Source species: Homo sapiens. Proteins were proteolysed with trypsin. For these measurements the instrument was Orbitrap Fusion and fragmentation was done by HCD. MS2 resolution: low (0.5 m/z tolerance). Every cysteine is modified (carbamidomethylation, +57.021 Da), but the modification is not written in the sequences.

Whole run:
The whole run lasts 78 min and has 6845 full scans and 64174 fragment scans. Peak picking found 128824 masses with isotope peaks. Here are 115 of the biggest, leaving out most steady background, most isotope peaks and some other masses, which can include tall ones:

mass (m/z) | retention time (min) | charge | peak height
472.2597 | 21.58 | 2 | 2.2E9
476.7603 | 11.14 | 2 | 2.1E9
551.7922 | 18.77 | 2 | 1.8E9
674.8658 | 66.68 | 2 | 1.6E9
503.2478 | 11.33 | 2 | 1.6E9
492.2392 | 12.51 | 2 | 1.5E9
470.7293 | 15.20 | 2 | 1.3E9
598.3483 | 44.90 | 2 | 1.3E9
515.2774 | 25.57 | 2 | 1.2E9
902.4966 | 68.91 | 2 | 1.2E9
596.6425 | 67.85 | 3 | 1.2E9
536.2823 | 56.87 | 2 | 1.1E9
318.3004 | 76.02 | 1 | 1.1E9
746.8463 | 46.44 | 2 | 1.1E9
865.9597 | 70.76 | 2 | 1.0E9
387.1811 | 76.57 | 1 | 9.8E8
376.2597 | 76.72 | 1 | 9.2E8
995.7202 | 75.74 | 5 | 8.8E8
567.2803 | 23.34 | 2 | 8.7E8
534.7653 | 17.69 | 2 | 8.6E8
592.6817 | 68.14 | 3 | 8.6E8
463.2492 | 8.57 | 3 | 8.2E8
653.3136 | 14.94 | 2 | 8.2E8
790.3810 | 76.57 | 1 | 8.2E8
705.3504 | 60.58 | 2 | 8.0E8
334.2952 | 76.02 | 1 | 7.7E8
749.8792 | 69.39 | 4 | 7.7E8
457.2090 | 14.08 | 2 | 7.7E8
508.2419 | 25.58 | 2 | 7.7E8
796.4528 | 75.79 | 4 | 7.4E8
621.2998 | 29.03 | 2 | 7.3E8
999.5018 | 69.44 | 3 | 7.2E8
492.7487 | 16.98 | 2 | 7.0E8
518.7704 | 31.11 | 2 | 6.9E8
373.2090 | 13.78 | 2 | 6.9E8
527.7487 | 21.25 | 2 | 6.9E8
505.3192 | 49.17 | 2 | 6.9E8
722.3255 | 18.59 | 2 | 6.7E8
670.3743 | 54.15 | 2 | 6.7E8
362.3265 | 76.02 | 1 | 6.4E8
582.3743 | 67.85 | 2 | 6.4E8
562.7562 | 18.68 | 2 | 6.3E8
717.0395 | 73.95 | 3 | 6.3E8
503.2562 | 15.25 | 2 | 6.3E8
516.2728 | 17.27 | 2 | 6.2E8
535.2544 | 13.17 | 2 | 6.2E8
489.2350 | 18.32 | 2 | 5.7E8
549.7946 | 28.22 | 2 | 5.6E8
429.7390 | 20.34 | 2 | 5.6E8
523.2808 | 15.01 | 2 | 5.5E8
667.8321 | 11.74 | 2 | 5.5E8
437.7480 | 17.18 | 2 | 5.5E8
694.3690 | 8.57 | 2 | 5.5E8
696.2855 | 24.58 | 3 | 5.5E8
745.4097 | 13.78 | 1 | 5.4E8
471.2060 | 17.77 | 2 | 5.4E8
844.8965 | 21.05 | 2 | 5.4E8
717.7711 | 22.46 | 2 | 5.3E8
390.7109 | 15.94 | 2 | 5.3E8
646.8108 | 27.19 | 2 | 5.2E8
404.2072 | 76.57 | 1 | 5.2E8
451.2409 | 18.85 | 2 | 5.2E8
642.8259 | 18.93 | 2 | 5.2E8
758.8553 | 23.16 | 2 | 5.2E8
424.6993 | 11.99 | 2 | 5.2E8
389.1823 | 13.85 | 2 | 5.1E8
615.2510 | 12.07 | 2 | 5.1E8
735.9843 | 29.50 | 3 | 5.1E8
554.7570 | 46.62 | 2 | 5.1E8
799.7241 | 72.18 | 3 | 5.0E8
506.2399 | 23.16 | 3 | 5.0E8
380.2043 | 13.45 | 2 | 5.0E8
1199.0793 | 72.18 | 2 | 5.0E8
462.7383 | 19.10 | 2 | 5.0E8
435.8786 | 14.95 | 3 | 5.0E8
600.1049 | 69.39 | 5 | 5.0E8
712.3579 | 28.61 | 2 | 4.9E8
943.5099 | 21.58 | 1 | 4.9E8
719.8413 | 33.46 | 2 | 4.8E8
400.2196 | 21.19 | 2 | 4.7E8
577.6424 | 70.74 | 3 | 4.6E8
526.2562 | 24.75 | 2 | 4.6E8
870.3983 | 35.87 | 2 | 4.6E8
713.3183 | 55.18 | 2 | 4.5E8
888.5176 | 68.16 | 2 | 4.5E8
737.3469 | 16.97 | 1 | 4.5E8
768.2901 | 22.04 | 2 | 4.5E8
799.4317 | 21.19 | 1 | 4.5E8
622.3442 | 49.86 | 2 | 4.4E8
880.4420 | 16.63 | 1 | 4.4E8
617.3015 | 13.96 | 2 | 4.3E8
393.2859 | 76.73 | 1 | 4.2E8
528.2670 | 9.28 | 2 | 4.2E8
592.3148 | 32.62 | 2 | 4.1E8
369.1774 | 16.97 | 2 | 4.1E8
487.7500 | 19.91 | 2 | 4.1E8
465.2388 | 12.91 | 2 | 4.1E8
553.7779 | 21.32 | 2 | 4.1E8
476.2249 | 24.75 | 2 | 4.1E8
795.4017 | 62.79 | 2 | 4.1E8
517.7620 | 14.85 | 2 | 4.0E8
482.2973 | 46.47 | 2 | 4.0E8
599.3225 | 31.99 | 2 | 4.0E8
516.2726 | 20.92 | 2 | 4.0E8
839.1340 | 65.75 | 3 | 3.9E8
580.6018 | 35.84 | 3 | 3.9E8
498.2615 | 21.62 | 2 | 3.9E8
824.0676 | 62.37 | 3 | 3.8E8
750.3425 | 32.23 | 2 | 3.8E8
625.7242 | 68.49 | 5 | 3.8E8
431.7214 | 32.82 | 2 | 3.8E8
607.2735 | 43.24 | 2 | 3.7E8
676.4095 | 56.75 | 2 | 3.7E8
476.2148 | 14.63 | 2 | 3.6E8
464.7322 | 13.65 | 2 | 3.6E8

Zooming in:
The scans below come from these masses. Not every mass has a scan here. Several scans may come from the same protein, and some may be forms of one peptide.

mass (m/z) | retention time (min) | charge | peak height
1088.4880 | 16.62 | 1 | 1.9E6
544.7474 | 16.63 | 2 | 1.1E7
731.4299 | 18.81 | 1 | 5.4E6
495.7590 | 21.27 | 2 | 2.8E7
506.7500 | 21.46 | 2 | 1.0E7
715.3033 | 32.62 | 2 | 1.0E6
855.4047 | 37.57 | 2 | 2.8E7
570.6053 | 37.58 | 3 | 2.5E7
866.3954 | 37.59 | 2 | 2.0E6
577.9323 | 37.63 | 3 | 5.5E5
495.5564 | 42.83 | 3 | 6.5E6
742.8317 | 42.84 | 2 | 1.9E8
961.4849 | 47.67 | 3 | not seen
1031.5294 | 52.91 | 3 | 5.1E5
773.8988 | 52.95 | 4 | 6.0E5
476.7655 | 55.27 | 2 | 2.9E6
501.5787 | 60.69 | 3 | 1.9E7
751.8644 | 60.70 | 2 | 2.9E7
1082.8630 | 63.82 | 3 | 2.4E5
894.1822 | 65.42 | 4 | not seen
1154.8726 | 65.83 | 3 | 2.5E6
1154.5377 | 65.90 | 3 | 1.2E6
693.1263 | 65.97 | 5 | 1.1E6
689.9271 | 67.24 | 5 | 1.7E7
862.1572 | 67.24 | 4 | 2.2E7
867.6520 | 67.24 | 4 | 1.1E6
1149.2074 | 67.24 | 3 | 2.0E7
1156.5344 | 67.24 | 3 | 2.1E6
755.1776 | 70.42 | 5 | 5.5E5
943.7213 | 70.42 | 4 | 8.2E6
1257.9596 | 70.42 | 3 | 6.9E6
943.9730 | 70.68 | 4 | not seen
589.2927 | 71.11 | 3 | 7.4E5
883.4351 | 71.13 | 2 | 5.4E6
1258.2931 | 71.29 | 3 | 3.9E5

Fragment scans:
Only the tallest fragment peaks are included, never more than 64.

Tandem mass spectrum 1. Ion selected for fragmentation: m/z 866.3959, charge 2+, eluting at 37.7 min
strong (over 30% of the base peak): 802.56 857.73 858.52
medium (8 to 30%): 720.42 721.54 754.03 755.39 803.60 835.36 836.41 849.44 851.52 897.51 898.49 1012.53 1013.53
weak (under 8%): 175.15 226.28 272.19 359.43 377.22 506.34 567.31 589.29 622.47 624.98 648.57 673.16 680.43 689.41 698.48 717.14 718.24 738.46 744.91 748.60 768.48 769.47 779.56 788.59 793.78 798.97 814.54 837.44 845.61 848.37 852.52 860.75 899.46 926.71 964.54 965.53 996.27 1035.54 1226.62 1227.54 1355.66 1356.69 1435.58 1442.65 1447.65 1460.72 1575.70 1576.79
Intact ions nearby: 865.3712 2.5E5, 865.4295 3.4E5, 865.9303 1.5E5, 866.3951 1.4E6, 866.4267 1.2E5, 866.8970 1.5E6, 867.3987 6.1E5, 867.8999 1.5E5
Candidate: KPEEVDDEVFYSPR and a sodium ion in place of a proton (+21.982 Da), position not fixed by the fragments
Match probability: 90%
Protein: Ornithine transcarbamylase, mitochondrial (OTC, P00480)
Explained peaks:
- 175.15: y1
- 272.19: y2
- 768.48: y6
- 897.51: y7
- 1012.53: y8
- 1226.62: y10
- 754.03: y12^2+
- 802.56: y13^2+
- 226.28: b2
- 377.22: b3
- 506.34: b4
- 720.42: b6
- 835.36: b7
- 964.54: b8
- 1460.72: b12
- 1356.69: b11-NH3
- 1442.65: b12-H2O
- 1035.54: a9
- 857.73: precursor-H2O^2+
- 721.54: b6 isotope
- 769.47: y6 isotope
- 836.41: b7 isotope
- 898.49: y7 isotope
- 965.53: b8 isotope
- 1013.53: y8 isotope
- 1227.54: y10 isotope

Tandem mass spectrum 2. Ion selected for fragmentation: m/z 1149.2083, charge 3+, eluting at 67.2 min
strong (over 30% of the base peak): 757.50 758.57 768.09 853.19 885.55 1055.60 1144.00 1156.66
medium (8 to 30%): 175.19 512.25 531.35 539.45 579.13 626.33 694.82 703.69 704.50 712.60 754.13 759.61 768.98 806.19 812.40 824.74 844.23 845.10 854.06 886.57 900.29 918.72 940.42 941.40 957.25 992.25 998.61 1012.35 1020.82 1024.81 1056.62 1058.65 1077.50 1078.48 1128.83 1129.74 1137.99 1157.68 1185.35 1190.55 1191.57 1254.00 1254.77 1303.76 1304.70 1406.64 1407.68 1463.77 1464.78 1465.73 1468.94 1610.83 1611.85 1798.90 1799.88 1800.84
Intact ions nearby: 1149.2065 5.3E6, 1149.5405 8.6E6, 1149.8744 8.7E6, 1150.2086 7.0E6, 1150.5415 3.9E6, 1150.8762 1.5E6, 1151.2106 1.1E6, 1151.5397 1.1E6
Candidate: EGSTHNWQHITDQIGMFCFTGLKPEQVER
Match probability: 99%
Protein: Aspartate aminotransferase, mitochondrial (GOT2, P00505)
Explained peaks:
- 175.19: y1
- 531.35: y4
- 757.50: y6
- 885.55: y7
- 998.61: y8
- 1055.60: y9
- 1156.66: y10
- 579.13: y10^2+
- 1303.76: y11
- 1463.77: y12
- 1610.83: y13
- 806.19: y13^2+
- 1798.90: y15
- 900.29: y15^2+
- 1020.82: y17^2+
- 1128.83: y19^2+
- 1185.35: y20^2+
- 1254.00: y21^2+
- 1024.81: y25^3+
- 512.25: b5
- 626.33: b6
- 812.40: b7
- 940.42: b8
- 1077.50: b9
- 539.45: b9^2+
- 1190.55: b10
- 1406.64: b12
- 768.09: b13^2+
- 824.74: b14^2+
- 853.19: b15^2+
- 918.72: b16^2+
- 992.25: b17^2+
- 758.57: y6 isotope
- 886.57: y7 isotope
- 941.40: b8 isotope
- 1056.62: y9 isotope
- 1078.48: b9 isotope
- 1157.68: y10 isotope
- 1191.57: b10 isotope
- 1304.70: y11 isotope
- 1407.68: b12 isotope
- 1464.78: y12 isotope
- 1611.85: y13 isotope
- 1799.88: y15 isotope

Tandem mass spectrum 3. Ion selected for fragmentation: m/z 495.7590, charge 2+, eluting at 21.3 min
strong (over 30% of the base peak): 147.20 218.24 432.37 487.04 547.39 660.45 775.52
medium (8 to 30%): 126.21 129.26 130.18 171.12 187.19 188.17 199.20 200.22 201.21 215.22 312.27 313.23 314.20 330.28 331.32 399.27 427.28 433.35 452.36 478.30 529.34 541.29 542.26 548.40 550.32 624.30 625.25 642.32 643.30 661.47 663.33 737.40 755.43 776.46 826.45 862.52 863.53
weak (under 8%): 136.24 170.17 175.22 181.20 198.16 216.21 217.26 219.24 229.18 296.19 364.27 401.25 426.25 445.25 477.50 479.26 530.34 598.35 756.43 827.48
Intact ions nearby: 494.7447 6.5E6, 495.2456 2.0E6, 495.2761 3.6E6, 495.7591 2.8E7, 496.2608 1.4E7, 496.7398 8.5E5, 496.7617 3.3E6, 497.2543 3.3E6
Candidate: QSDLDTLAK
Match probability: 99%
Protein: Ornithine transcarbamylase, mitochondrial (OTC, P00480)
Explained peaks:
- 147.20: y1
- 218.24: y2
- 331.32: y3
- 432.37: y4
- 547.39: y5
- 660.45: y6
- 775.52: y7
- 862.52: y8
- 216.21: b2
- 129.26: y1-H2O
- 201.21: y2-NH3
- 529.34: y5-H2O
- 198.16: b2-H2O
- 199.20: b2-NH3
- 426.25: b4-H2O
- 427.28: b4-NH3
- 541.29: b5-H2O
- 642.32: b6-H2O
- 755.43: b7-H2O
- 826.45: b8-H2O
- 487.04: precursor-H2O^2+
- 433.35: y4 isotope
- 548.40: y5 isotope
- 661.47: y6 isotope
- 863.53: y8 isotope

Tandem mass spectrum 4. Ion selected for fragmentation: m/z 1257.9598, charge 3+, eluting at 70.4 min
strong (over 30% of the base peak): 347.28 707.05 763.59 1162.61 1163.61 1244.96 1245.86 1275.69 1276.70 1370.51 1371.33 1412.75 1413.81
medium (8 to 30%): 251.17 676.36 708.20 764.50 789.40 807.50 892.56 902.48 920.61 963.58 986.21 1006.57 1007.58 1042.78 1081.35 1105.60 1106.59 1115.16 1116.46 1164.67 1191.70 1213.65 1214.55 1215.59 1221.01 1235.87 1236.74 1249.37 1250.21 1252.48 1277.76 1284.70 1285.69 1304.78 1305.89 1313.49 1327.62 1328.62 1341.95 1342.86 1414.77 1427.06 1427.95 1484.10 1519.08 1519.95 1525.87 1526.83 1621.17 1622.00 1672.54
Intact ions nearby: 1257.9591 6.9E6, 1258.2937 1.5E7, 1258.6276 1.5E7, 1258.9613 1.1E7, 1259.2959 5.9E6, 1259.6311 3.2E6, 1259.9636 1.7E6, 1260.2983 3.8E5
Candidate: LSTETGFALLGGHPCFLTTQDIHLGVNESLTDTAR
Match probability: 99%
Protein: Ornithine transcarbamylase, mitochondrial (OTC, P00480)
Explained peaks:
- 347.28: y3
- 676.36: y6
- 1006.57: y9
- 1105.60: y10
- 1162.61: y11
- 1275.69: y12
- 1412.75: y13
- 707.05: y13^2+
- 1525.87: y14
- 986.21: y18^2+
- 1042.78: y19^2+
- 1116.46: y20^2+
- 1244.96: y22^2+
- 1313.49: y23^2+
- 1341.95: y24^2+
- 1370.51: y25^2+
- 1427.06: y26^2+
- 1519.08: y28^2+
- 1621.17: y30^2+
- 807.50: b8
- 920.61: b9
- 1284.70: b13
- 1249.37: b23^2+
- 1235.87: y22-H2O^2+
- 789.40: b8-H2O
- 902.48: b9-H2O
- 1115.16: b21-H2O^2+
- 763.59: y14^2+ or y7
- 892.56: y8 or a9
- 1007.58: y9 isotope
- 1106.59: y10 isotope
- 1163.61: y11 isotope
- 1276.70: y12 isotope
- 1285.69: b13 isotope
- 1413.81: y13 isotope
- 1526.83: y14 isotope

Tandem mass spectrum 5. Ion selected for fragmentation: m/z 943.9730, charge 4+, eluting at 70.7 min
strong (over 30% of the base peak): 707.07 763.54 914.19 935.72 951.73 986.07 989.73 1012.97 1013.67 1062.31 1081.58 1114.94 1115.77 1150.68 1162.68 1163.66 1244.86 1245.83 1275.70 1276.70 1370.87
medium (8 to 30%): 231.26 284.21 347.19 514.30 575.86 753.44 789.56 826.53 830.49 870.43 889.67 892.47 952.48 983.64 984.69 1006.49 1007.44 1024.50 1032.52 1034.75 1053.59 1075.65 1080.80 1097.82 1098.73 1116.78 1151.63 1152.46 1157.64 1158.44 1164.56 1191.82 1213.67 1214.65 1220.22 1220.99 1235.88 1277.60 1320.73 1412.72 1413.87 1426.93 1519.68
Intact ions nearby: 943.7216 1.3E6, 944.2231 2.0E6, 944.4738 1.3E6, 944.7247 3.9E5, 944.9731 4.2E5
Candidate: LSTETGFALLGGHPCFLTTQDIHLGVNESLTDTAR as its M+1 isotope
Match probability: 99%
Protein: Ornithine transcarbamylase, mitochondrial (OTC, P00480)
Explained peaks:
- 347.19: y3
- 763.54: y7
- 892.47: y8
- 1006.49: y9
- 1162.68: y11
- 1275.70: y12
- 1412.72: y13
- 707.07: y13^2+
- 935.72: y17^2+
- 986.07: y18^2+
- 1244.86: y22^2+
- 830.49: y22^3+
- 914.19: y25^3+
- 1426.93: y26^2+
- 1012.97: y28^3+
- 1062.31: y29^3+
- 1114.94: y31^3+
- 1157.64: y32^3+
- 1235.88: y22-H2O^2+
- 284.21: b3-H2O
- 514.30: b5-H2O
- 789.56: b8-H2O
- 951.73: y26^3+ or b18^2+
- 1007.44: y9 isotope
- 1163.66: y11 isotope
- 1276.70: y12 isotope
- 1413.87: y13 isotope

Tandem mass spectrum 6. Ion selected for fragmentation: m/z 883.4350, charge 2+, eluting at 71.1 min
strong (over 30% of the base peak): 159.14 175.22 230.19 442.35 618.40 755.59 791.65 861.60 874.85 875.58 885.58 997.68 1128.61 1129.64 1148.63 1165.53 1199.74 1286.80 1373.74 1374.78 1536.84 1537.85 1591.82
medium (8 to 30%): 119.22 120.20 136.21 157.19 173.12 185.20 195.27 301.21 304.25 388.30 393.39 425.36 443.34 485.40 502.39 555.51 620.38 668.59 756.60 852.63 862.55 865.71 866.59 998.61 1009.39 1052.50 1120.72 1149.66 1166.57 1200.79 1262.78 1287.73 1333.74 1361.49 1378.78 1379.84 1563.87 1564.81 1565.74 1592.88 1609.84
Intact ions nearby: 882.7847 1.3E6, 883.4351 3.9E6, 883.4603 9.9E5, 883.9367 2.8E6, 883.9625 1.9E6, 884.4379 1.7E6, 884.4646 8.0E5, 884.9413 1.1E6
Candidate: AIWNVINWENVTER and a sodium ion in place of a proton (+21.982 Da), position not fixed by the fragments
Match probability: 90%
Protein: Superoxide dismutase [Mn], mitochondrial (SOD2, P04179)
Explained peaks:
- 175.22: y1
- 304.25: y2
- 618.40: y5
- 791.65: y12^2+
- 185.20: b2
- 485.40: b4
- 997.68: b8
- 1148.63: b9
- 1262.78: b10
- 1591.82: b13
- 388.30: y3-NH3
- 1052.50: y8-NH3
- 1378.78: y11-NH3
- 1564.81: y12-NH3
- 1333.74: a11
- 157.19: a2 or y1-H2O
- 1563.87: a13 or y12-H2O
- 874.85: precursor-H2O^2+
- 159.14: imm(W)
- 998.61: b8 isotope
- 1149.66: b9 isotope
- 1379.84: y11-NH3 isotope
- 1565.74: y12-NH3 isotope
- 1592.88: b13 isotope

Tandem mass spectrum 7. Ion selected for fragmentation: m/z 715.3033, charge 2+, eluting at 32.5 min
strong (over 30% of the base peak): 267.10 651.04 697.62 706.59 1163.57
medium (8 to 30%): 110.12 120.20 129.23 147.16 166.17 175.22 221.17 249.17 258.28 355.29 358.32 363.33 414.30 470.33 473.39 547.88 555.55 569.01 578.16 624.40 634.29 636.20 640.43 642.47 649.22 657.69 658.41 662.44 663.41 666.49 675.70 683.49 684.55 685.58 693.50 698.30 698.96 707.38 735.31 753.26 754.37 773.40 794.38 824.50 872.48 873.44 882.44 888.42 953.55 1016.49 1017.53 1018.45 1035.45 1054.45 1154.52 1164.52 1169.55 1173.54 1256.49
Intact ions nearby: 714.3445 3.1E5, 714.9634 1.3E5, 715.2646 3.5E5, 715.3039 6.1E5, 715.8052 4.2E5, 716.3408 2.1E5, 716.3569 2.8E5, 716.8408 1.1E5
Candidate: EHFQDDVFNEK, carrying a sodium ion in place of a proton (+21.982 Da) at an undetermined site
Match probability: 90%
Protein: Nicotinamide phosphoribosyltransferase (NAMPT, P43490)
Explained peaks:
- 147.16: y1
- 773.40: y6
- 888.42: y7
- 1016.49: y8
- 1163.57: y9
- 651.04: y10^2+
- 267.10: b2
- 414.30: b3
- 794.38: b6
- 1154.52: b9
- 129.23: y1-H2O
- 249.17: b2-H2O
- 706.59: precursor-H2O^2+
- 110.12: imm(H)
- 120.20: imm(F)
- 1017.53: y8 isotope
- 1164.52: y9 isotope

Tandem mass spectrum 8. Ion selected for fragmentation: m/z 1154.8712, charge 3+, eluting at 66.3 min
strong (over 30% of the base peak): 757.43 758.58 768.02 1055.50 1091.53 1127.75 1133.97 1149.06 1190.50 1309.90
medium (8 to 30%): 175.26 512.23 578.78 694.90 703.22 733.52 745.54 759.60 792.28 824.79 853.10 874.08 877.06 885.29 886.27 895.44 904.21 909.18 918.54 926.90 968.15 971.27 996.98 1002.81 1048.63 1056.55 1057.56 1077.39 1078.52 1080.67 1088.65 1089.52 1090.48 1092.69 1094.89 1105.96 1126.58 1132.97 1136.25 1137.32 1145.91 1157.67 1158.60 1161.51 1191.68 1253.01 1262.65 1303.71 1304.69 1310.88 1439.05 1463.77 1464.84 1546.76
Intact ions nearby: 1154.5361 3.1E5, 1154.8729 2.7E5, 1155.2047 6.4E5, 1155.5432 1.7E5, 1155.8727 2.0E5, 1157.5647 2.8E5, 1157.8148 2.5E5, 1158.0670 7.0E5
Candidate: EGSTHNWQHITDQIGM[Oxidation]FCFTGLKPEQVER as its M+1 isotope
Match probability: 70%
Alternative assignments: EGSTHN[Deamidated]WQHITDQIGM[Oxidation]FCFTGLKPEQVER, 10%; EGSTHNWQHITDQ[Deamidated]IGM[Oxidation]FCFTGLKPEQVER, 5%; something else, 15%
Protein: Aspartate aminotransferase, mitochondrial (GOT2, P00505)
Explained peaks, assuming the first:
- 757.43: y6
- 885.29: y7
- 1055.50: y9
- 578.78: y10^2+
- 1303.71: y11
- 1463.77: y12
- 512.23: b5
- 1077.39: b9
- 1190.50: b10
- 768.02: b13^2+
- 824.79: b14^2+
- 853.10: b15^2+
- 926.90: b16^2+
- 758.58: y6 isotope
- 886.27: y7 isotope
- 1056.55: y9 isotope
- 1078.52: b9 isotope
- 1191.68: b10 isotope
- 1304.69: y11 isotope
- 1464.84: y12 isotope

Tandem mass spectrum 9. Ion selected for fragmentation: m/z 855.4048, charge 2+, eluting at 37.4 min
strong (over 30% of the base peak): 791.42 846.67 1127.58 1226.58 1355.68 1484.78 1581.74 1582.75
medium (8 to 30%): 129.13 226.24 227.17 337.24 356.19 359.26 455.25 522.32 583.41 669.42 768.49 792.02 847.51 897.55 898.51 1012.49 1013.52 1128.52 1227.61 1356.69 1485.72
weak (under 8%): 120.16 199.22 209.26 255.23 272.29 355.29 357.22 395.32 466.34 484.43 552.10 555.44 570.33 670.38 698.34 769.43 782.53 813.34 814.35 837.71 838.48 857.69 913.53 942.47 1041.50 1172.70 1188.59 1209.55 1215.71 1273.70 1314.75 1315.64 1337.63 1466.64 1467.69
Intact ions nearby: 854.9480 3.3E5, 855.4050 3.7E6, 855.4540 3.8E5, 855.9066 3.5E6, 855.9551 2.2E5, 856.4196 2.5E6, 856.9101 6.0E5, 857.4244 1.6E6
Relative to scan 1, the neutral mass is about 21.98 Da lighter. The peaks in common include that scan's b2, y2, y6, y7, y8 and y10. Shifted by that mass: scan 1's b3 to 355.29, b4 to 484.43, b6 to 698.34, b7 to 813.34, b8 to 942.47.
Candidate: KPEEVDDEVFYSPR
Match probability: 99%
Protein: Ornithine transcarbamylase, mitochondrial (OTC, P00480)
Explained peaks:
- 272.29: y2
- 359.26: y3
- 522.32: y4
- 669.42: y5
- 768.49: y6
- 897.55: y7
- 1012.49: y8
- 1127.58: y9
- 1226.58: y10
- 1355.68: y11
- 1484.78: y12
- 1581.74: y13
- 791.42: y13^2+
- 226.24: b2
- 355.29: b3
- 484.43: b4
- 583.41: b5
- 698.34: b6
- 813.34: b7
- 942.47: b8
- 1041.50: b9
- 1188.59: b10
- 255.23: y2-NH3
- 1209.55: y10-NH3
- 1337.63: y11-H2O
- 1466.64: y12-H2O
- 782.53: y13-H2O^2+
- 209.26: b2-NH3
- 337.24: b3-H2O
- 466.34: b4-H2O
- 846.67: precursor-H2O^2+
- 120.16: imm(F)
- 769.43: y6 isotope
- 898.51: y7 isotope
- 1013.52: y8 isotope
- 1128.52: y9 isotope
- 1227.61: y10 isotope
- 1356.69: y11 isotope
- 1485.72: y12 isotope
- 1582.75: y13 isotope

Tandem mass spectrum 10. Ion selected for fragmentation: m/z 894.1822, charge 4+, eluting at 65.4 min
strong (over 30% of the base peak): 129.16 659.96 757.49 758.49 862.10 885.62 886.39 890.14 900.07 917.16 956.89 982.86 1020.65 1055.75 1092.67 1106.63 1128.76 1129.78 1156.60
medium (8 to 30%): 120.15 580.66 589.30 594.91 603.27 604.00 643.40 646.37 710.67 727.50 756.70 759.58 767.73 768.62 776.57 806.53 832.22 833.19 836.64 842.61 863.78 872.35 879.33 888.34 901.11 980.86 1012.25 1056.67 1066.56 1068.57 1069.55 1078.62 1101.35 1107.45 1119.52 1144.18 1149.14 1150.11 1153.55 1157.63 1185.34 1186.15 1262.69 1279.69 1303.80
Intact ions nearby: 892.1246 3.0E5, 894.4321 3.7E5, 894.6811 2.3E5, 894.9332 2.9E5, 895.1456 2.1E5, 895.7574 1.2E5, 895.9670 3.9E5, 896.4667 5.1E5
Against scan 2, this peptide measures about 128.10 Da heavier. The peaks in common include that scan's y7, y9, y10, y11, y15^2+, y17^2+, y19^2+ and y20^2+. Moved by the same mass, divided by the ion's charge: scan 2's b8 to 1068.57 (b9 here), b9^2+ to 603.27 (b10^2+ here), b13^2+ to 832.22 (b14^2+ here), b14^2+ to 888.34 (b15^2+ here), b15^2+ to 917.16 (b16^2+ here).
Candidate: KEGSTHNWQHITDQIGMFCFTGLKPEQVER
Match probability: 99%
Protein: Aspartate aminotransferase, mitochondrial (GOT2, P00505)
Explained peaks:
- 757.49: y6
- 885.62: y7
- 1055.75: y9
- 1156.60: y10
- 1303.80: y11
- 900.07: y15^2+
- 956.89: y16^2+
- 1020.65: y17^2+
- 1128.76: y19^2+
- 1185.34: y20^2+
- 1106.63: y28^3+
- 1068.57: b9
- 603.27: b10^2+
- 659.96: b11^2+
- 710.67: b12^2+
- 832.22: b14^2+
- 888.34: b15^2+
- 917.16: b16^2+
- 982.86: b17^2+
- 643.40: y5-NH3
- 1279.69: b22-H2O^2+
- 890.14: precursor-H2O^4+
- 120.15: imm(F)
- 758.49: y6 isotope
- 1056.67: y9 isotope
- 1157.63: y10 isotope

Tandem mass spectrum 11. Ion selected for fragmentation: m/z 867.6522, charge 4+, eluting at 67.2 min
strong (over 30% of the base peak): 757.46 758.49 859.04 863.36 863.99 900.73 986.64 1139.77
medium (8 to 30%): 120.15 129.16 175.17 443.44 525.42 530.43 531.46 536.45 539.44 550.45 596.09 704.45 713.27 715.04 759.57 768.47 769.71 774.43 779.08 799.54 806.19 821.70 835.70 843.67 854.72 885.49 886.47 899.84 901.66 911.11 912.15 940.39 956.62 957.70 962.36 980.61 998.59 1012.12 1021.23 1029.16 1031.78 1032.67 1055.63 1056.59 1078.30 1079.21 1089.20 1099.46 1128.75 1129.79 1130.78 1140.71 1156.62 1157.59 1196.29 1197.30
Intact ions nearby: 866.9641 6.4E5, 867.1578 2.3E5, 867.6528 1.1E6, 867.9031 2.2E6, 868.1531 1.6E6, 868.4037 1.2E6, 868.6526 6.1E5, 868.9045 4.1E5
Relative to scan 2, this peptide measures about 21.98 Da heavier. Recurring here: that scan's y1, y4, y6, y7, y8, y9, y13^2+ and y15^2+. Shifted by that mass, divided by the ion's charge: scan 2's b13^2+ to 779.08, b14^2+ to 835.70, b15^2+ to 863.99, y19^2+ to 1139.77, y20^2+ to 1196.29.
Candidate: EGSTHNWQHITDQIGMFCFTGLKPEQVER with a sodium ion in place of a proton (+21.982 Da); the site is not settled
Match probability: 90%
Protein: Aspartate aminotransferase, mitochondrial (GOT2, P00505)
Explained peaks:
- 175.17: y1
- 531.46: y4
- 757.46: y6
- 885.49: y7
- 443.44: y7^2+
- 998.59: y8
- 1055.63: y9
- 806.19: y13^2+
- 899.84: y15^2+
- 956.62: y16^2+
- 1089.20: y18^2+
- 1139.77: y19^2+
- 1196.29: y20^2+
- 843.67: y21^3+
- 940.39: b8
- 539.44: b9^2+
- 596.09: b10^2+
- 715.04: b12^2+
- 779.08: b13^2+
- 835.70: b14^2+
- 863.99: b15^2+
- 1156.62: y10 or b19^2+
- 863.36: precursor-H2O^4+
- 120.15: imm(F)
- 758.49: y6 isotope
- 886.47: y7 isotope
- 1056.59: y9 isotope

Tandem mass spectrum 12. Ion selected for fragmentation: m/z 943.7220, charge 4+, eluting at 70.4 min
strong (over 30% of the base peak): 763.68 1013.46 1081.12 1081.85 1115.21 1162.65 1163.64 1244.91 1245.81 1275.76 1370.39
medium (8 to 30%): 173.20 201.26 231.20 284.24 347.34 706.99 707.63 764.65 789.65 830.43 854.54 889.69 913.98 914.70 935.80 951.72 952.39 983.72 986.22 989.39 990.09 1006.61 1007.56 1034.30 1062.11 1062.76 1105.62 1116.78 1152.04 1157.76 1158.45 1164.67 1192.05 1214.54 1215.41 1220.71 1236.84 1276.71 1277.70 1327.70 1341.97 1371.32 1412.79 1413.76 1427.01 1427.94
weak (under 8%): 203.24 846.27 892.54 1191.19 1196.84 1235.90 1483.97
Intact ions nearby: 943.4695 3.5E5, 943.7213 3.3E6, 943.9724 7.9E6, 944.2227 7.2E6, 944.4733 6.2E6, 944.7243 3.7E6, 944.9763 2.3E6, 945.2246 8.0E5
Same neutral mass as scan 4, in a different charge state and at about the same time. The peaks in common include scan 4's y12, y13, y13^2+, y18^2+, y22^2+, y24^2+, y25^2+ and y26^2+.
Candidate: LSTETGFALLGGHPCFLTTQDIHLGVNESLTDTAR
Match probability: 99%
Protein: Ornithine transcarbamylase, mitochondrial (OTC, P00480)
Explained peaks:
- 347.34: y3
- 1006.61: y9
- 1105.62: y10
- 1162.65: y11
- 1275.76: y12
- 1412.79: y13
- 706.99: y13^2+
- 935.80: y17^2+
- 986.22: y18^2+
- 1244.91: y22^2+
- 830.43: y22^3+
- 1341.97: y24^2+
- 1370.39: y25^2+
- 913.98: y25^3+
- 1427.01: y26^2+
- 1062.11: y29^3+
- 1081.12: y30^3+
- 1157.76: y32^3+
- 1220.71: y34^3+
- 201.26: b2
- 952.39: b18^2+
- 1235.90: y22-H2O^2+
- 284.24: b3-H2O
- 173.20: a2
- 1062.76: a11
- 763.68: y7 or y14^2+
- 989.39: y27^3+ or y9-NH3
- 1007.56: y9 isotope
- 1163.64: y11 isotope
- 1276.71: y12 isotope
- 1413.76: y13 isotope

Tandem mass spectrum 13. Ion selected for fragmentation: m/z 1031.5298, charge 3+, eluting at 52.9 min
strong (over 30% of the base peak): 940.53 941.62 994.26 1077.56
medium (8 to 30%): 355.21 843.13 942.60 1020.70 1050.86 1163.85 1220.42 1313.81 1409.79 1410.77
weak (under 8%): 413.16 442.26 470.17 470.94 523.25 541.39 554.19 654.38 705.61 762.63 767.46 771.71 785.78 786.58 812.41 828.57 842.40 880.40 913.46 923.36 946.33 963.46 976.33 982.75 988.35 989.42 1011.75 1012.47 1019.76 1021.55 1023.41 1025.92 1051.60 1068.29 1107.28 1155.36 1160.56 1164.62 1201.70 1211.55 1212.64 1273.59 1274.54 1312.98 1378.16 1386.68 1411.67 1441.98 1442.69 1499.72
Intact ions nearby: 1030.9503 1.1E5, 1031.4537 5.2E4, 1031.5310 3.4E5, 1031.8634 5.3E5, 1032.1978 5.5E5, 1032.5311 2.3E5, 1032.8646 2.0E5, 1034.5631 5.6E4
Candidate: IPEQSVLLLHACAHNPTGVDPRPEQWK
Match probability: 99%
Protein: Aspartate aminotransferase, mitochondrial (GOT2, P00505)
Explained peaks:
- 940.53: y7
- 1211.55: y10
- 1409.79: y12
- 762.63: y13^2+
- 1050.86: y18^2+
- 1107.28: y19^2+
- 1163.85: y20^2+
- 1220.42: y21^2+
- 1441.98: y25^2+
- 994.26: y26^3+
- 654.38: b6
- 767.46: b7
- 880.40: b8
- 1201.70: b11
- 842.40: b15^2+
- 1019.76: b19^2+
- 1410.77: y12 isotope

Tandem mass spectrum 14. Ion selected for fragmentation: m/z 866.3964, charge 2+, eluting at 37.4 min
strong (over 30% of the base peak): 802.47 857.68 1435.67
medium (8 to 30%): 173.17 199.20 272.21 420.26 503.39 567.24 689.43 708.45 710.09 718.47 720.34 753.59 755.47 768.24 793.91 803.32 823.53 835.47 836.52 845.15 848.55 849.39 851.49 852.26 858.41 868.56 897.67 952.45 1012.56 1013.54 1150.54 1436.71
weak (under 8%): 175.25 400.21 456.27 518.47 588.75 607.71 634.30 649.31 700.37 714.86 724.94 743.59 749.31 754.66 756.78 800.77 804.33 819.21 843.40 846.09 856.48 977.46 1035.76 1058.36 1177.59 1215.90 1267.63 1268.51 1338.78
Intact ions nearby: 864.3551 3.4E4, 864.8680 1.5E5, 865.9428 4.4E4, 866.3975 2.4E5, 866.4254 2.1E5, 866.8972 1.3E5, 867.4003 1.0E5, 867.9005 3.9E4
Same precursor as scan 1 and at about the same time. A modification may sit on another residue here, which would move the fragments between the two sites. The peaks in common include scan 1's b6, b7, y1, y2, y6, y7, y8 and y13^2+.
Candidate: KPEEVDDEVFYSPR with a sodium ion in place of a proton (+21.982 Da); the site is not settled
Match probability: 90%
Protein: Ornithine transcarbamylase, mitochondrial (OTC, P00480)
Explained peaks:
- 175.25: y1
- 272.21: y2
- 768.24: y6
- 897.67: y7
- 1012.56: y8
- 689.43: y11^2+
- 802.47: y13^2+
- 720.34: b6
- 835.47: b7
- 857.68: precursor-H2O^2+
- 1013.54: y8 isotope

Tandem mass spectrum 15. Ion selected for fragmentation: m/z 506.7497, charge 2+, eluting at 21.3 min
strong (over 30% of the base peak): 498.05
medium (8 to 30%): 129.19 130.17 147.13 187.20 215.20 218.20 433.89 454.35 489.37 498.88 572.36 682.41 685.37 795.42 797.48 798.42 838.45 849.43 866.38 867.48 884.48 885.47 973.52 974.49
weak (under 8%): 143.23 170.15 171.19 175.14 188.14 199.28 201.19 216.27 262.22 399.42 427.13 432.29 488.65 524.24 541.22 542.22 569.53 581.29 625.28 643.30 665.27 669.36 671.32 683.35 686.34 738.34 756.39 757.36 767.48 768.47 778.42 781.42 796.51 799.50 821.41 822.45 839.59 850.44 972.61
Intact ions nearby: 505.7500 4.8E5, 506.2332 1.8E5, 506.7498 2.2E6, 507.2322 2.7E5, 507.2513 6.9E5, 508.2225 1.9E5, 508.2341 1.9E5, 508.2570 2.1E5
Against scan 3, the neutral mass is about 21.98 Da heavier. Recurring here: that scan's y1, y2 and y4. Moved by the same mass: that scan's y6 to 682.41, y7 to 797.48, y8 to 884.48.
Candidate: QSDLDTLAK + a sodium ion in place of a proton (+21.982 Da) (site open)
Match probability: 90%
Protein: Ornithine transcarbamylase, mitochondrial (OTC, P00480)
Explained peaks:
- 147.13: y1
- 218.20: y2
- 432.29: y4
- 682.41: y6
- 797.48: y7
- 399.42: y7^2+
- 884.48: y8
- 581.29: b5
- 795.42: b7
- 866.38: b8
- 129.19: y1-H2O
- 130.17: y1-NH3
- 201.19: y2-NH3
- 427.13: b4-NH3
- 665.27: b6-NH3
- 778.42: b7-NH3
- 849.43: b8-NH3
- 838.45: a8
- 498.05: precursor-H2O^2+
- 683.35: y6 isotope
- 796.51: b7 isotope
- 850.44: b8-NH3 isotope
- 885.47: y8 isotope

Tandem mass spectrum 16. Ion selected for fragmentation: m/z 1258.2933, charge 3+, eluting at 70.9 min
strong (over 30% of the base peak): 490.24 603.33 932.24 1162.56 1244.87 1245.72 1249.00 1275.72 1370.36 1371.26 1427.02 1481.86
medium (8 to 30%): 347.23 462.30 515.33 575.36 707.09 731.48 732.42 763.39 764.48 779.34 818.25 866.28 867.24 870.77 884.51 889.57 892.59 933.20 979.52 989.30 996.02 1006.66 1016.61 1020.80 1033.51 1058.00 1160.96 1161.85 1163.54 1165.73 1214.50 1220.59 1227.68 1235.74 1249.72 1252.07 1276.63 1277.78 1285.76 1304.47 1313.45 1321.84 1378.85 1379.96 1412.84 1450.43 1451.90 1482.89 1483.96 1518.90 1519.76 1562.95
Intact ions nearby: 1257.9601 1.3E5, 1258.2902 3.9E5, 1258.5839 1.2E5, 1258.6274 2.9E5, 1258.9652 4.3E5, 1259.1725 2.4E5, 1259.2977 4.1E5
Candidate: LSTETGFALLGGHPCFLTTQDIHLGVNESLTDTAR as its M+1 isotope
Match probability: 90%
Protein: Ornithine transcarbamylase, mitochondrial (OTC, P00480)
Explained peaks:
- 347.23: y3
- 462.30: y4
- 763.39: y7
- 1006.66: y9
- 1162.56: y11
- 1275.72: y12
- 1412.84: y13
- 707.09: y13^2+
- 1244.87: y22^2+
- 1313.45: y23^2+
- 1370.36: y25^2+
- 1427.02: y26^2+
- 1518.90: y28^2+
- 1220.59: y34^3+
- 1033.51: b10
- 1249.00: b23^2+
- 1235.74: y22-H2O^2+
- 892.59: y8 or b17-H2O^2+
- 989.30: y27^3+ or y9-NH3
- 1252.07: precursor-H2O^3+
- 1163.54: y11 isotope
- 1276.63: y12 isotope

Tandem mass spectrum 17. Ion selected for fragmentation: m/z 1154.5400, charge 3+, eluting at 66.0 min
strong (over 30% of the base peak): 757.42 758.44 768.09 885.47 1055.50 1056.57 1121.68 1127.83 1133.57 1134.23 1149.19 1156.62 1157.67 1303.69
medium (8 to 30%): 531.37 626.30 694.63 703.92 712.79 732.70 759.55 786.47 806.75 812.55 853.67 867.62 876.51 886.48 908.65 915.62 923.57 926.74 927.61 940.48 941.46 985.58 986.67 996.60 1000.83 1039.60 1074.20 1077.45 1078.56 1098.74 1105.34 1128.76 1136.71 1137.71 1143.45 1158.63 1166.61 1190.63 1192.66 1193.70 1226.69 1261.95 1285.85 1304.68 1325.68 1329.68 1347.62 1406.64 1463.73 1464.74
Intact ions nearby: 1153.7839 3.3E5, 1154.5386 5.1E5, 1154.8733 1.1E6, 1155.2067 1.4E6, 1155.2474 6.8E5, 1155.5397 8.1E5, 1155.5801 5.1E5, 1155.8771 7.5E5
Compared with scan 2, the neutral mass is about 16.00 Da heavier. Recurring here: scan 2's b13^2+, y4, y6, y7, y9, y10, y11 and y12. Moved by the same mass, divided by the ion's charge: that scan's b16^2+ to 926.74, y19^2+ to 1136.71, y21^2+ to 1261.95.
Candidate: EGSTHNWQHITDQIGM[Oxidation]FCFTGLKPEQVER
Match probability: 99%
Protein: Aspartate aminotransferase, mitochondrial (GOT2, P00505)
Explained peaks:
- 531.37: y4
- 757.42: y6
- 885.47: y7
- 1055.50: y9
- 1156.62: y10
- 1303.69: y11
- 1463.73: y12
- 1136.71: y19^2+
- 1261.95: y21^2+
- 1325.68: y22^2+
- 626.30: b6
- 940.48: b8
- 1077.45: b9
- 1190.63: b10
- 1406.64: b12
- 703.92: b12^2+
- 768.09: b13^2+
- 926.74: b16^2+
- 758.44: y6 isotope
- 886.48: y7 isotope
- 1056.57: y9 isotope
- 1078.56: b9 isotope
- 1157.67: y10 isotope
- 1304.68: y11 isotope
- 1464.74: y12 isotope

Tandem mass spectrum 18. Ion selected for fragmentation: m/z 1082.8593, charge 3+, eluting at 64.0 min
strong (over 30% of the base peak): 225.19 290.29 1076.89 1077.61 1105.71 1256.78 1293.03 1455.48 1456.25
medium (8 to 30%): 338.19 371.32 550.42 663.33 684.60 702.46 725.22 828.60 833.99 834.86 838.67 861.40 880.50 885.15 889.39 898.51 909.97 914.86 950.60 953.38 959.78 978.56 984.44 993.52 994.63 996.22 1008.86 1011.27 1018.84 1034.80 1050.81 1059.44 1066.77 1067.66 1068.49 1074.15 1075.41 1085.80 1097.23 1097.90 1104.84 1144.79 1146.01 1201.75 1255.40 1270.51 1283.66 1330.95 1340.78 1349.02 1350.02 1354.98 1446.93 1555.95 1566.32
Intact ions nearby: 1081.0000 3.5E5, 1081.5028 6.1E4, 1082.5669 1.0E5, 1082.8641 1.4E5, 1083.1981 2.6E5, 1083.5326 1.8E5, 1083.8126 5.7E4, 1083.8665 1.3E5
Candidate: not identified

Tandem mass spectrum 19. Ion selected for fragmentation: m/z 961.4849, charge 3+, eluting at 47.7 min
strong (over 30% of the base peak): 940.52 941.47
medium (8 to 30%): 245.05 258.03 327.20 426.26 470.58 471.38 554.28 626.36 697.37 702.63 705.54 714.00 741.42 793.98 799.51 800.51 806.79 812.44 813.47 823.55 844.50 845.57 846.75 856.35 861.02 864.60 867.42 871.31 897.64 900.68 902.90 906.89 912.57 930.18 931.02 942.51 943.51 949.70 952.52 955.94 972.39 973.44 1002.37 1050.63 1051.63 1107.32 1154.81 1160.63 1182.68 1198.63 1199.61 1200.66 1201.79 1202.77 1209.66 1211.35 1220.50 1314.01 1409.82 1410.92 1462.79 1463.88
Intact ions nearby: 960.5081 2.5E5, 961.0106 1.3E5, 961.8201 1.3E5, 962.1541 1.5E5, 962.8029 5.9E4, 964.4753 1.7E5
Compared with scan 13, this peptide measures about 210.13 Da lighter. The peaks in common include scan 13's y7, y12, y18^2+, y19^2+ and y21^2+.
Candidate: EQSVLLLHACAHNPTGVDPRPEQWK
Match probability: 80%
Alternative assignments: something else, 20%
Protein: Aspartate aminotransferase, mitochondrial (GOT2, P00505), if the peptide is right
Explained peaks:
- 940.52: y7
- 1409.82: y12
- 705.54: y12^2+
- 1050.63: y18^2+
- 1107.32: y19^2+
- 1220.50: y21^2+
- 258.03: b2
- 327.20: b3-H2O
- 426.26: b4-H2O
- 1154.81: y9 or y20-H2O^2+
- 941.47: y7 isotope

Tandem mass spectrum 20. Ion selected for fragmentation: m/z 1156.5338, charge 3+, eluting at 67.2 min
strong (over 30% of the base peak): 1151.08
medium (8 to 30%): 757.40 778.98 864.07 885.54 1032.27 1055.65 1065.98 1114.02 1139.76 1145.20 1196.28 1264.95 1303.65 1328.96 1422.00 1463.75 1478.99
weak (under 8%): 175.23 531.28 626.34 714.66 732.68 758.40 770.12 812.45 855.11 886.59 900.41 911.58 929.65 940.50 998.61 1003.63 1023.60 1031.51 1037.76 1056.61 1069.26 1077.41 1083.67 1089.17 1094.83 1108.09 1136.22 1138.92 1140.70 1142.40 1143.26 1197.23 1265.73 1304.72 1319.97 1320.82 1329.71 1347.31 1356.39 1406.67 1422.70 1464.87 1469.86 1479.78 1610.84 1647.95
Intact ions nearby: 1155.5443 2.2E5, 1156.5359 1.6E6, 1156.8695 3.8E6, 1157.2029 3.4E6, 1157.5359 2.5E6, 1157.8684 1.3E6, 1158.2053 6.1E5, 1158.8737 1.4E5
Same neutral mass as scan 11, in a different charge state and at about the same time. Shared peaks include scan 11's y4, y6, y7, y8, y9, y18^2+, y19^2+ and y20^2+.
Candidate: EGSTHNWQHITDQIGMFCFTGLKPEQVER with a sodium ion in place of a proton (+21.982 Da); the site is not settled
Match probability: 90%
Protein: Aspartate aminotransferase, mitochondrial (GOT2, P00505)
Explained peaks:
- 175.23: y1
- 531.28: y4
- 757.40: y6
- 885.54: y7
- 998.61: y8
- 1055.65: y9
- 1303.65: y11
- 1463.75: y12
- 1610.84: y13
- 1089.17: y18^2+
- 1139.76: y19^2+
- 1196.28: y20^2+
- 1264.95: y21^2+
- 1328.96: y22^2+
- 1422.00: y23^2+
- 1478.99: y24^2+
- 1032.27: y25^3+
- 1065.98: y26^3+
- 1114.02: y28^3+
- 626.34: b6
- 812.45: b7
- 940.50: b8
- 1077.41: b9
- 778.98: b13^2+
- 864.07: b15^2+
- 929.65: b16^2+
- 1356.39: b23^2+
- 1347.31: b23-H2O^2+
- 758.40: y6 isotope
- 886.59: y7 isotope
- 1056.61: y9 isotope
- 1304.72: y11 isotope
- 1464.87: y12 isotope

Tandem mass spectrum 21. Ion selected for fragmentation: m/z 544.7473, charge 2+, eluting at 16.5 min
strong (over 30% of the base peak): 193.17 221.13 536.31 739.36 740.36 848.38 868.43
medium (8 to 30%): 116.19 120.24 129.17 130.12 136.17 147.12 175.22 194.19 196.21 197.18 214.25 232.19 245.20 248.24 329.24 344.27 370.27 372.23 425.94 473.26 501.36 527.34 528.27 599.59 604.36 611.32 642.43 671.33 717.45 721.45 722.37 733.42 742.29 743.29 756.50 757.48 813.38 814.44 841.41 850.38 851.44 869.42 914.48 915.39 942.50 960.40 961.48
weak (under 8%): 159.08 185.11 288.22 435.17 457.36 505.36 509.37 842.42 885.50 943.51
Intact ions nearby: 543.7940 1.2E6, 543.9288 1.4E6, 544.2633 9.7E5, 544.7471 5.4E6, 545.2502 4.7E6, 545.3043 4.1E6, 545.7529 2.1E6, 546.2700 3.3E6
Candidate: GYEPDASVTK, carrying a sodium ion in place of a proton (+21.982 Da) at an undetermined site
Match probability: 90%
Protein: Ornithine transcarbamylase, mitochondrial (OTC, P00480)
Explained peaks:
- 147.12: y1
- 248.24: y2
- 505.36: y5
- 642.43: y6
- 739.36: y7
- 370.27: y7^2+
- 868.43: y8
- 435.17: y8^2+
- 221.13: b2
- 742.29: b7
- 841.41: b8
- 942.50: b9
- 129.17: y1-H2O
- 329.24: y3-H2O
- 850.38: y8-H2O
- 193.17: a2
- 136.17: imm(Y)
- 740.36: y7 isotope
- 842.42: b8 isotope
- 851.44: y8-H2O isotope
- 869.42: y8 isotope
- 943.51: b9 isotope

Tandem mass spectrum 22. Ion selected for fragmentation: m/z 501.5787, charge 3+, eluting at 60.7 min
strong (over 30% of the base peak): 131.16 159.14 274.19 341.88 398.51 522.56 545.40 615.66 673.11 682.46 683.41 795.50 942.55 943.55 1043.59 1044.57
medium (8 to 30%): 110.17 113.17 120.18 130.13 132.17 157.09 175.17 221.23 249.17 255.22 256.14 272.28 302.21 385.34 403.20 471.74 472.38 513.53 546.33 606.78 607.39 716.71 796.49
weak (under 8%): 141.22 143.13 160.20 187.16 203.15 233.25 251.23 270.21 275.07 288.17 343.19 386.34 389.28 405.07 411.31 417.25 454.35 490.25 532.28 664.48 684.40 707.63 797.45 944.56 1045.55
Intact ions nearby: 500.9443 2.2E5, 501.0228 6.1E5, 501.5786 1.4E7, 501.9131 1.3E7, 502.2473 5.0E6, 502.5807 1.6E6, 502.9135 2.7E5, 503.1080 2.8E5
Candidate: ASDWTFLHCLPR
Match probability: 99%
Protein: Ornithine transcarbamylase, mitochondrial (OTC, P00480)
Explained peaks:
- 175.17: y1
- 272.28: y2
- 385.34: y3
- 545.40: y4
- 682.46: y5
- 341.88: y5^2+
- 795.50: y6
- 398.51: y6^2+
- 942.55: y7
- 471.74: y7^2+
- 1043.59: y8
- 522.56: y8^2+
- 615.66: y9^2+
- 673.11: y10^2+
- 716.71: y11^2+
- 274.19: b3
- 411.31: b7^2+
- 157.09: y1-H2O
- 255.22: y2-NH3
- 513.53: y8-H2O^2+
- 141.22: b2-H2O
- 256.14: b3-H2O
- 607.39: b10-H2O^2+
- 131.16: a2
- 110.17: imm(H)
- 120.18: imm(F)
- 386.34: y3 isotope
- 546.33: y4 isotope
- 683.41: y5 isotope
- 796.49: y6 isotope
- 943.55: y7 isotope
- 1044.57: y8 isotope

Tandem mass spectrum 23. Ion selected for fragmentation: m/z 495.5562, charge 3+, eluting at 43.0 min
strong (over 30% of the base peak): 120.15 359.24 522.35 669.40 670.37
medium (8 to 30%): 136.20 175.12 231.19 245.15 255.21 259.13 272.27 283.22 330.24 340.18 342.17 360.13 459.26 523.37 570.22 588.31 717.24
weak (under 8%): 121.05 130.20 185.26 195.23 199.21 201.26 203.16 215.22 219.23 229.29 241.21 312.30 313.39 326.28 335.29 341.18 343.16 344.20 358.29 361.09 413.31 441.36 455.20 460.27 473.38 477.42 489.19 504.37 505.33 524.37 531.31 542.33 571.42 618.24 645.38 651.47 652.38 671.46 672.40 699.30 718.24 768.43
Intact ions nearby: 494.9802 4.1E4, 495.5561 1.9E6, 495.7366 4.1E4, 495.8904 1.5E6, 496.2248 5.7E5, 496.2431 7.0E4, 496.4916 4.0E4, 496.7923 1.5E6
Relative to scan 9, the neutral mass is about 225.15 Da lighter. Recurring here: scan 9's y2, y3, y4, y5 and y6. Shifted by that mass: that scan's b4 to 259.13 (b2 here), b5 to 358.29 (b3 here), b7 to 588.31 (b5 here), b8 to 717.24 (b6 here).
Candidate: EEVDDEVFYSPR
Match probability: 99%
Protein: Ornithine transcarbamylase, mitochondrial (OTC, P00480)
Explained peaks:
- 175.12: y1
- 272.27: y2
- 359.24: y3
- 522.35: y4
- 669.40: y5
- 768.43: y6
- 259.13: b2
- 358.29: b3
- 588.31: b5
- 717.24: b6
- 255.21: y2-NH3
- 342.17: y3-NH3
- 652.38: y5-NH3
- 340.18: b3-H2O
- 455.20: b4-H2O
- 570.22: b5-H2O
- 699.30: b6-H2O
- 231.19: a2
- 330.24: a3
- 120.15: imm(F)
- 136.20: imm(Y)
- 523.37: y4 isotope
- 670.37: y5 isotope
- 718.24: b6 isotope

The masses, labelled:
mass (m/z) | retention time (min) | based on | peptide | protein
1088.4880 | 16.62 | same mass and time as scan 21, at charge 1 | GYEPDASVTK plus a sodium ion in place of a proton (+21.982 Da), site not determined | OTC
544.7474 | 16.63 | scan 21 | GYEPDASVTK, carrying a sodium ion in place of a proton (+21.982 Da) at an undetermined site | OTC
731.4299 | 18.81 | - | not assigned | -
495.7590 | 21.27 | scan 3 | QSDLDTLAK | OTC
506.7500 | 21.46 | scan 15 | QSDLDTLAK + a sodium ion in place of a proton (+21.982 Da) (site open) | OTC
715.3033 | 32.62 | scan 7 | EHFQDDVFNEK with a sodium ion in place of a proton (+21.982 Da); the site is not settled | NAMPT
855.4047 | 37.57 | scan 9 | KPEEVDDEVFYSPR | OTC
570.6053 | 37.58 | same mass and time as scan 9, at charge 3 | KPEEVDDEVFYSPR | OTC
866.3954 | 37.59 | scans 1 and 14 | KPEEVDDEVFYSPR + a sodium ion in place of a proton (+21.982 Da) (site open) | OTC
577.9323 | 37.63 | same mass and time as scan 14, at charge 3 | KPEEVDDEVFYSPR + a sodium ion in place of a proton (+21.982 Da) (site open) | OTC
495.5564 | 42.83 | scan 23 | EEVDDEVFYSPR | OTC
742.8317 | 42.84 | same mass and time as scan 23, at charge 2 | EEVDDEVFYSPR | OTC
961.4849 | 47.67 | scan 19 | EQSVLLLHACAHNPTGVDPRPEQWK (uncertain) | GOT2, if the peptide is right
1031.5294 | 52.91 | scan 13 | IPEQSVLLLHACAHNPTGVDPRPEQWK | GOT2
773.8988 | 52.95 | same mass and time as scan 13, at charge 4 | IPEQSVLLLHACAHNPTGVDPRPEQWK | GOT2
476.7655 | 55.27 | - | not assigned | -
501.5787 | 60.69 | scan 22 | ASDWTFLHCLPR | OTC
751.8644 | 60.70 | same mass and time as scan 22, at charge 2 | ASDWTFLHCLPR | OTC
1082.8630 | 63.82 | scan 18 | not assigned | -
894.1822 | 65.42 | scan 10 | KEGSTHNWQHITDQIGMFCFTGLKPEQVER | GOT2
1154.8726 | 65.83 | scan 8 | EGSTHNWQHITDQIGM[Oxidation]FCFTGLKPEQVER as its M+1 isotope (modification uncertain) | GOT2
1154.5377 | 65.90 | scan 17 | EGSTHNWQHITDQIGM[Oxidation]FCFTGLKPEQVER | GOT2
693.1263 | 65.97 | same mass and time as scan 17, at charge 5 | EGSTHNWQHITDQIGM[Oxidation]FCFTGLKPEQVER | GOT2
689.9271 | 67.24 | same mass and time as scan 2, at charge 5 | EGSTHNWQHITDQIGMFCFTGLKPEQVER | GOT2
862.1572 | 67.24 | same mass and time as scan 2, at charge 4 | EGSTHNWQHITDQIGMFCFTGLKPEQVER | GOT2
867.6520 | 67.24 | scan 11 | EGSTHNWQHITDQIGMFCFTGLKPEQVER + a sodium ion in place of a proton (+21.982 Da) (site open) | GOT2
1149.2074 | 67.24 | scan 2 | EGSTHNWQHITDQIGMFCFTGLKPEQVER | GOT2
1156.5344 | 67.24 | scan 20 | EGSTHNWQHITDQIGMFCFTGLKPEQVER plus a sodium ion in place of a proton (+21.982 Da), site not determined | GOT2
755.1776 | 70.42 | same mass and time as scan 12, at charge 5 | LSTETGFALLGGHPCFLTTQDIHLGVNESLTDTAR | OTC
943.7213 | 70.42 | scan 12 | LSTETGFALLGGHPCFLTTQDIHLGVNESLTDTAR | OTC
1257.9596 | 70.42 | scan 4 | LSTETGFALLGGHPCFLTTQDIHLGVNESLTDTAR | OTC
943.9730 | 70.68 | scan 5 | LSTETGFALLGGHPCFLTTQDIHLGVNESLTDTAR as its M+1 isotope | OTC
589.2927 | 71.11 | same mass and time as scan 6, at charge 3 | AIWNVINWENVTER plus a sodium ion in place of a proton (+21.982 Da), site not determined | SOD2
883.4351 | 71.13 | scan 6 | AIWNVINWENVTER with a sodium ion in place of a proton (+21.982 Da) (unlocalised) | SOD2
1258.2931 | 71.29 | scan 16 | LSTETGFALLGGHPCFLTTQDIHLGVNESLTDTAR as its M+1 isotope | OTC

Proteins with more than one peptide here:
- Scans 1, 3, 4, 5, 9, 12, 14, 15, 16, 21, 22 and 23: 6 peptides of Ornithine transcarbamylase, mitochondrial (OTC, P00480). These scans cover residues 95-129, 145-153, 222-231 and 295-320 of its 354 residues.
- Scans 2, 8, 10, 11, 13, 17 and 20: 3 peptides of Aspartate aminotransferase, mitochondrial (GOT2, P00505). These scans cover residues 201-227 and 364-393 of its 430 residues. Scan 19 may belong here too.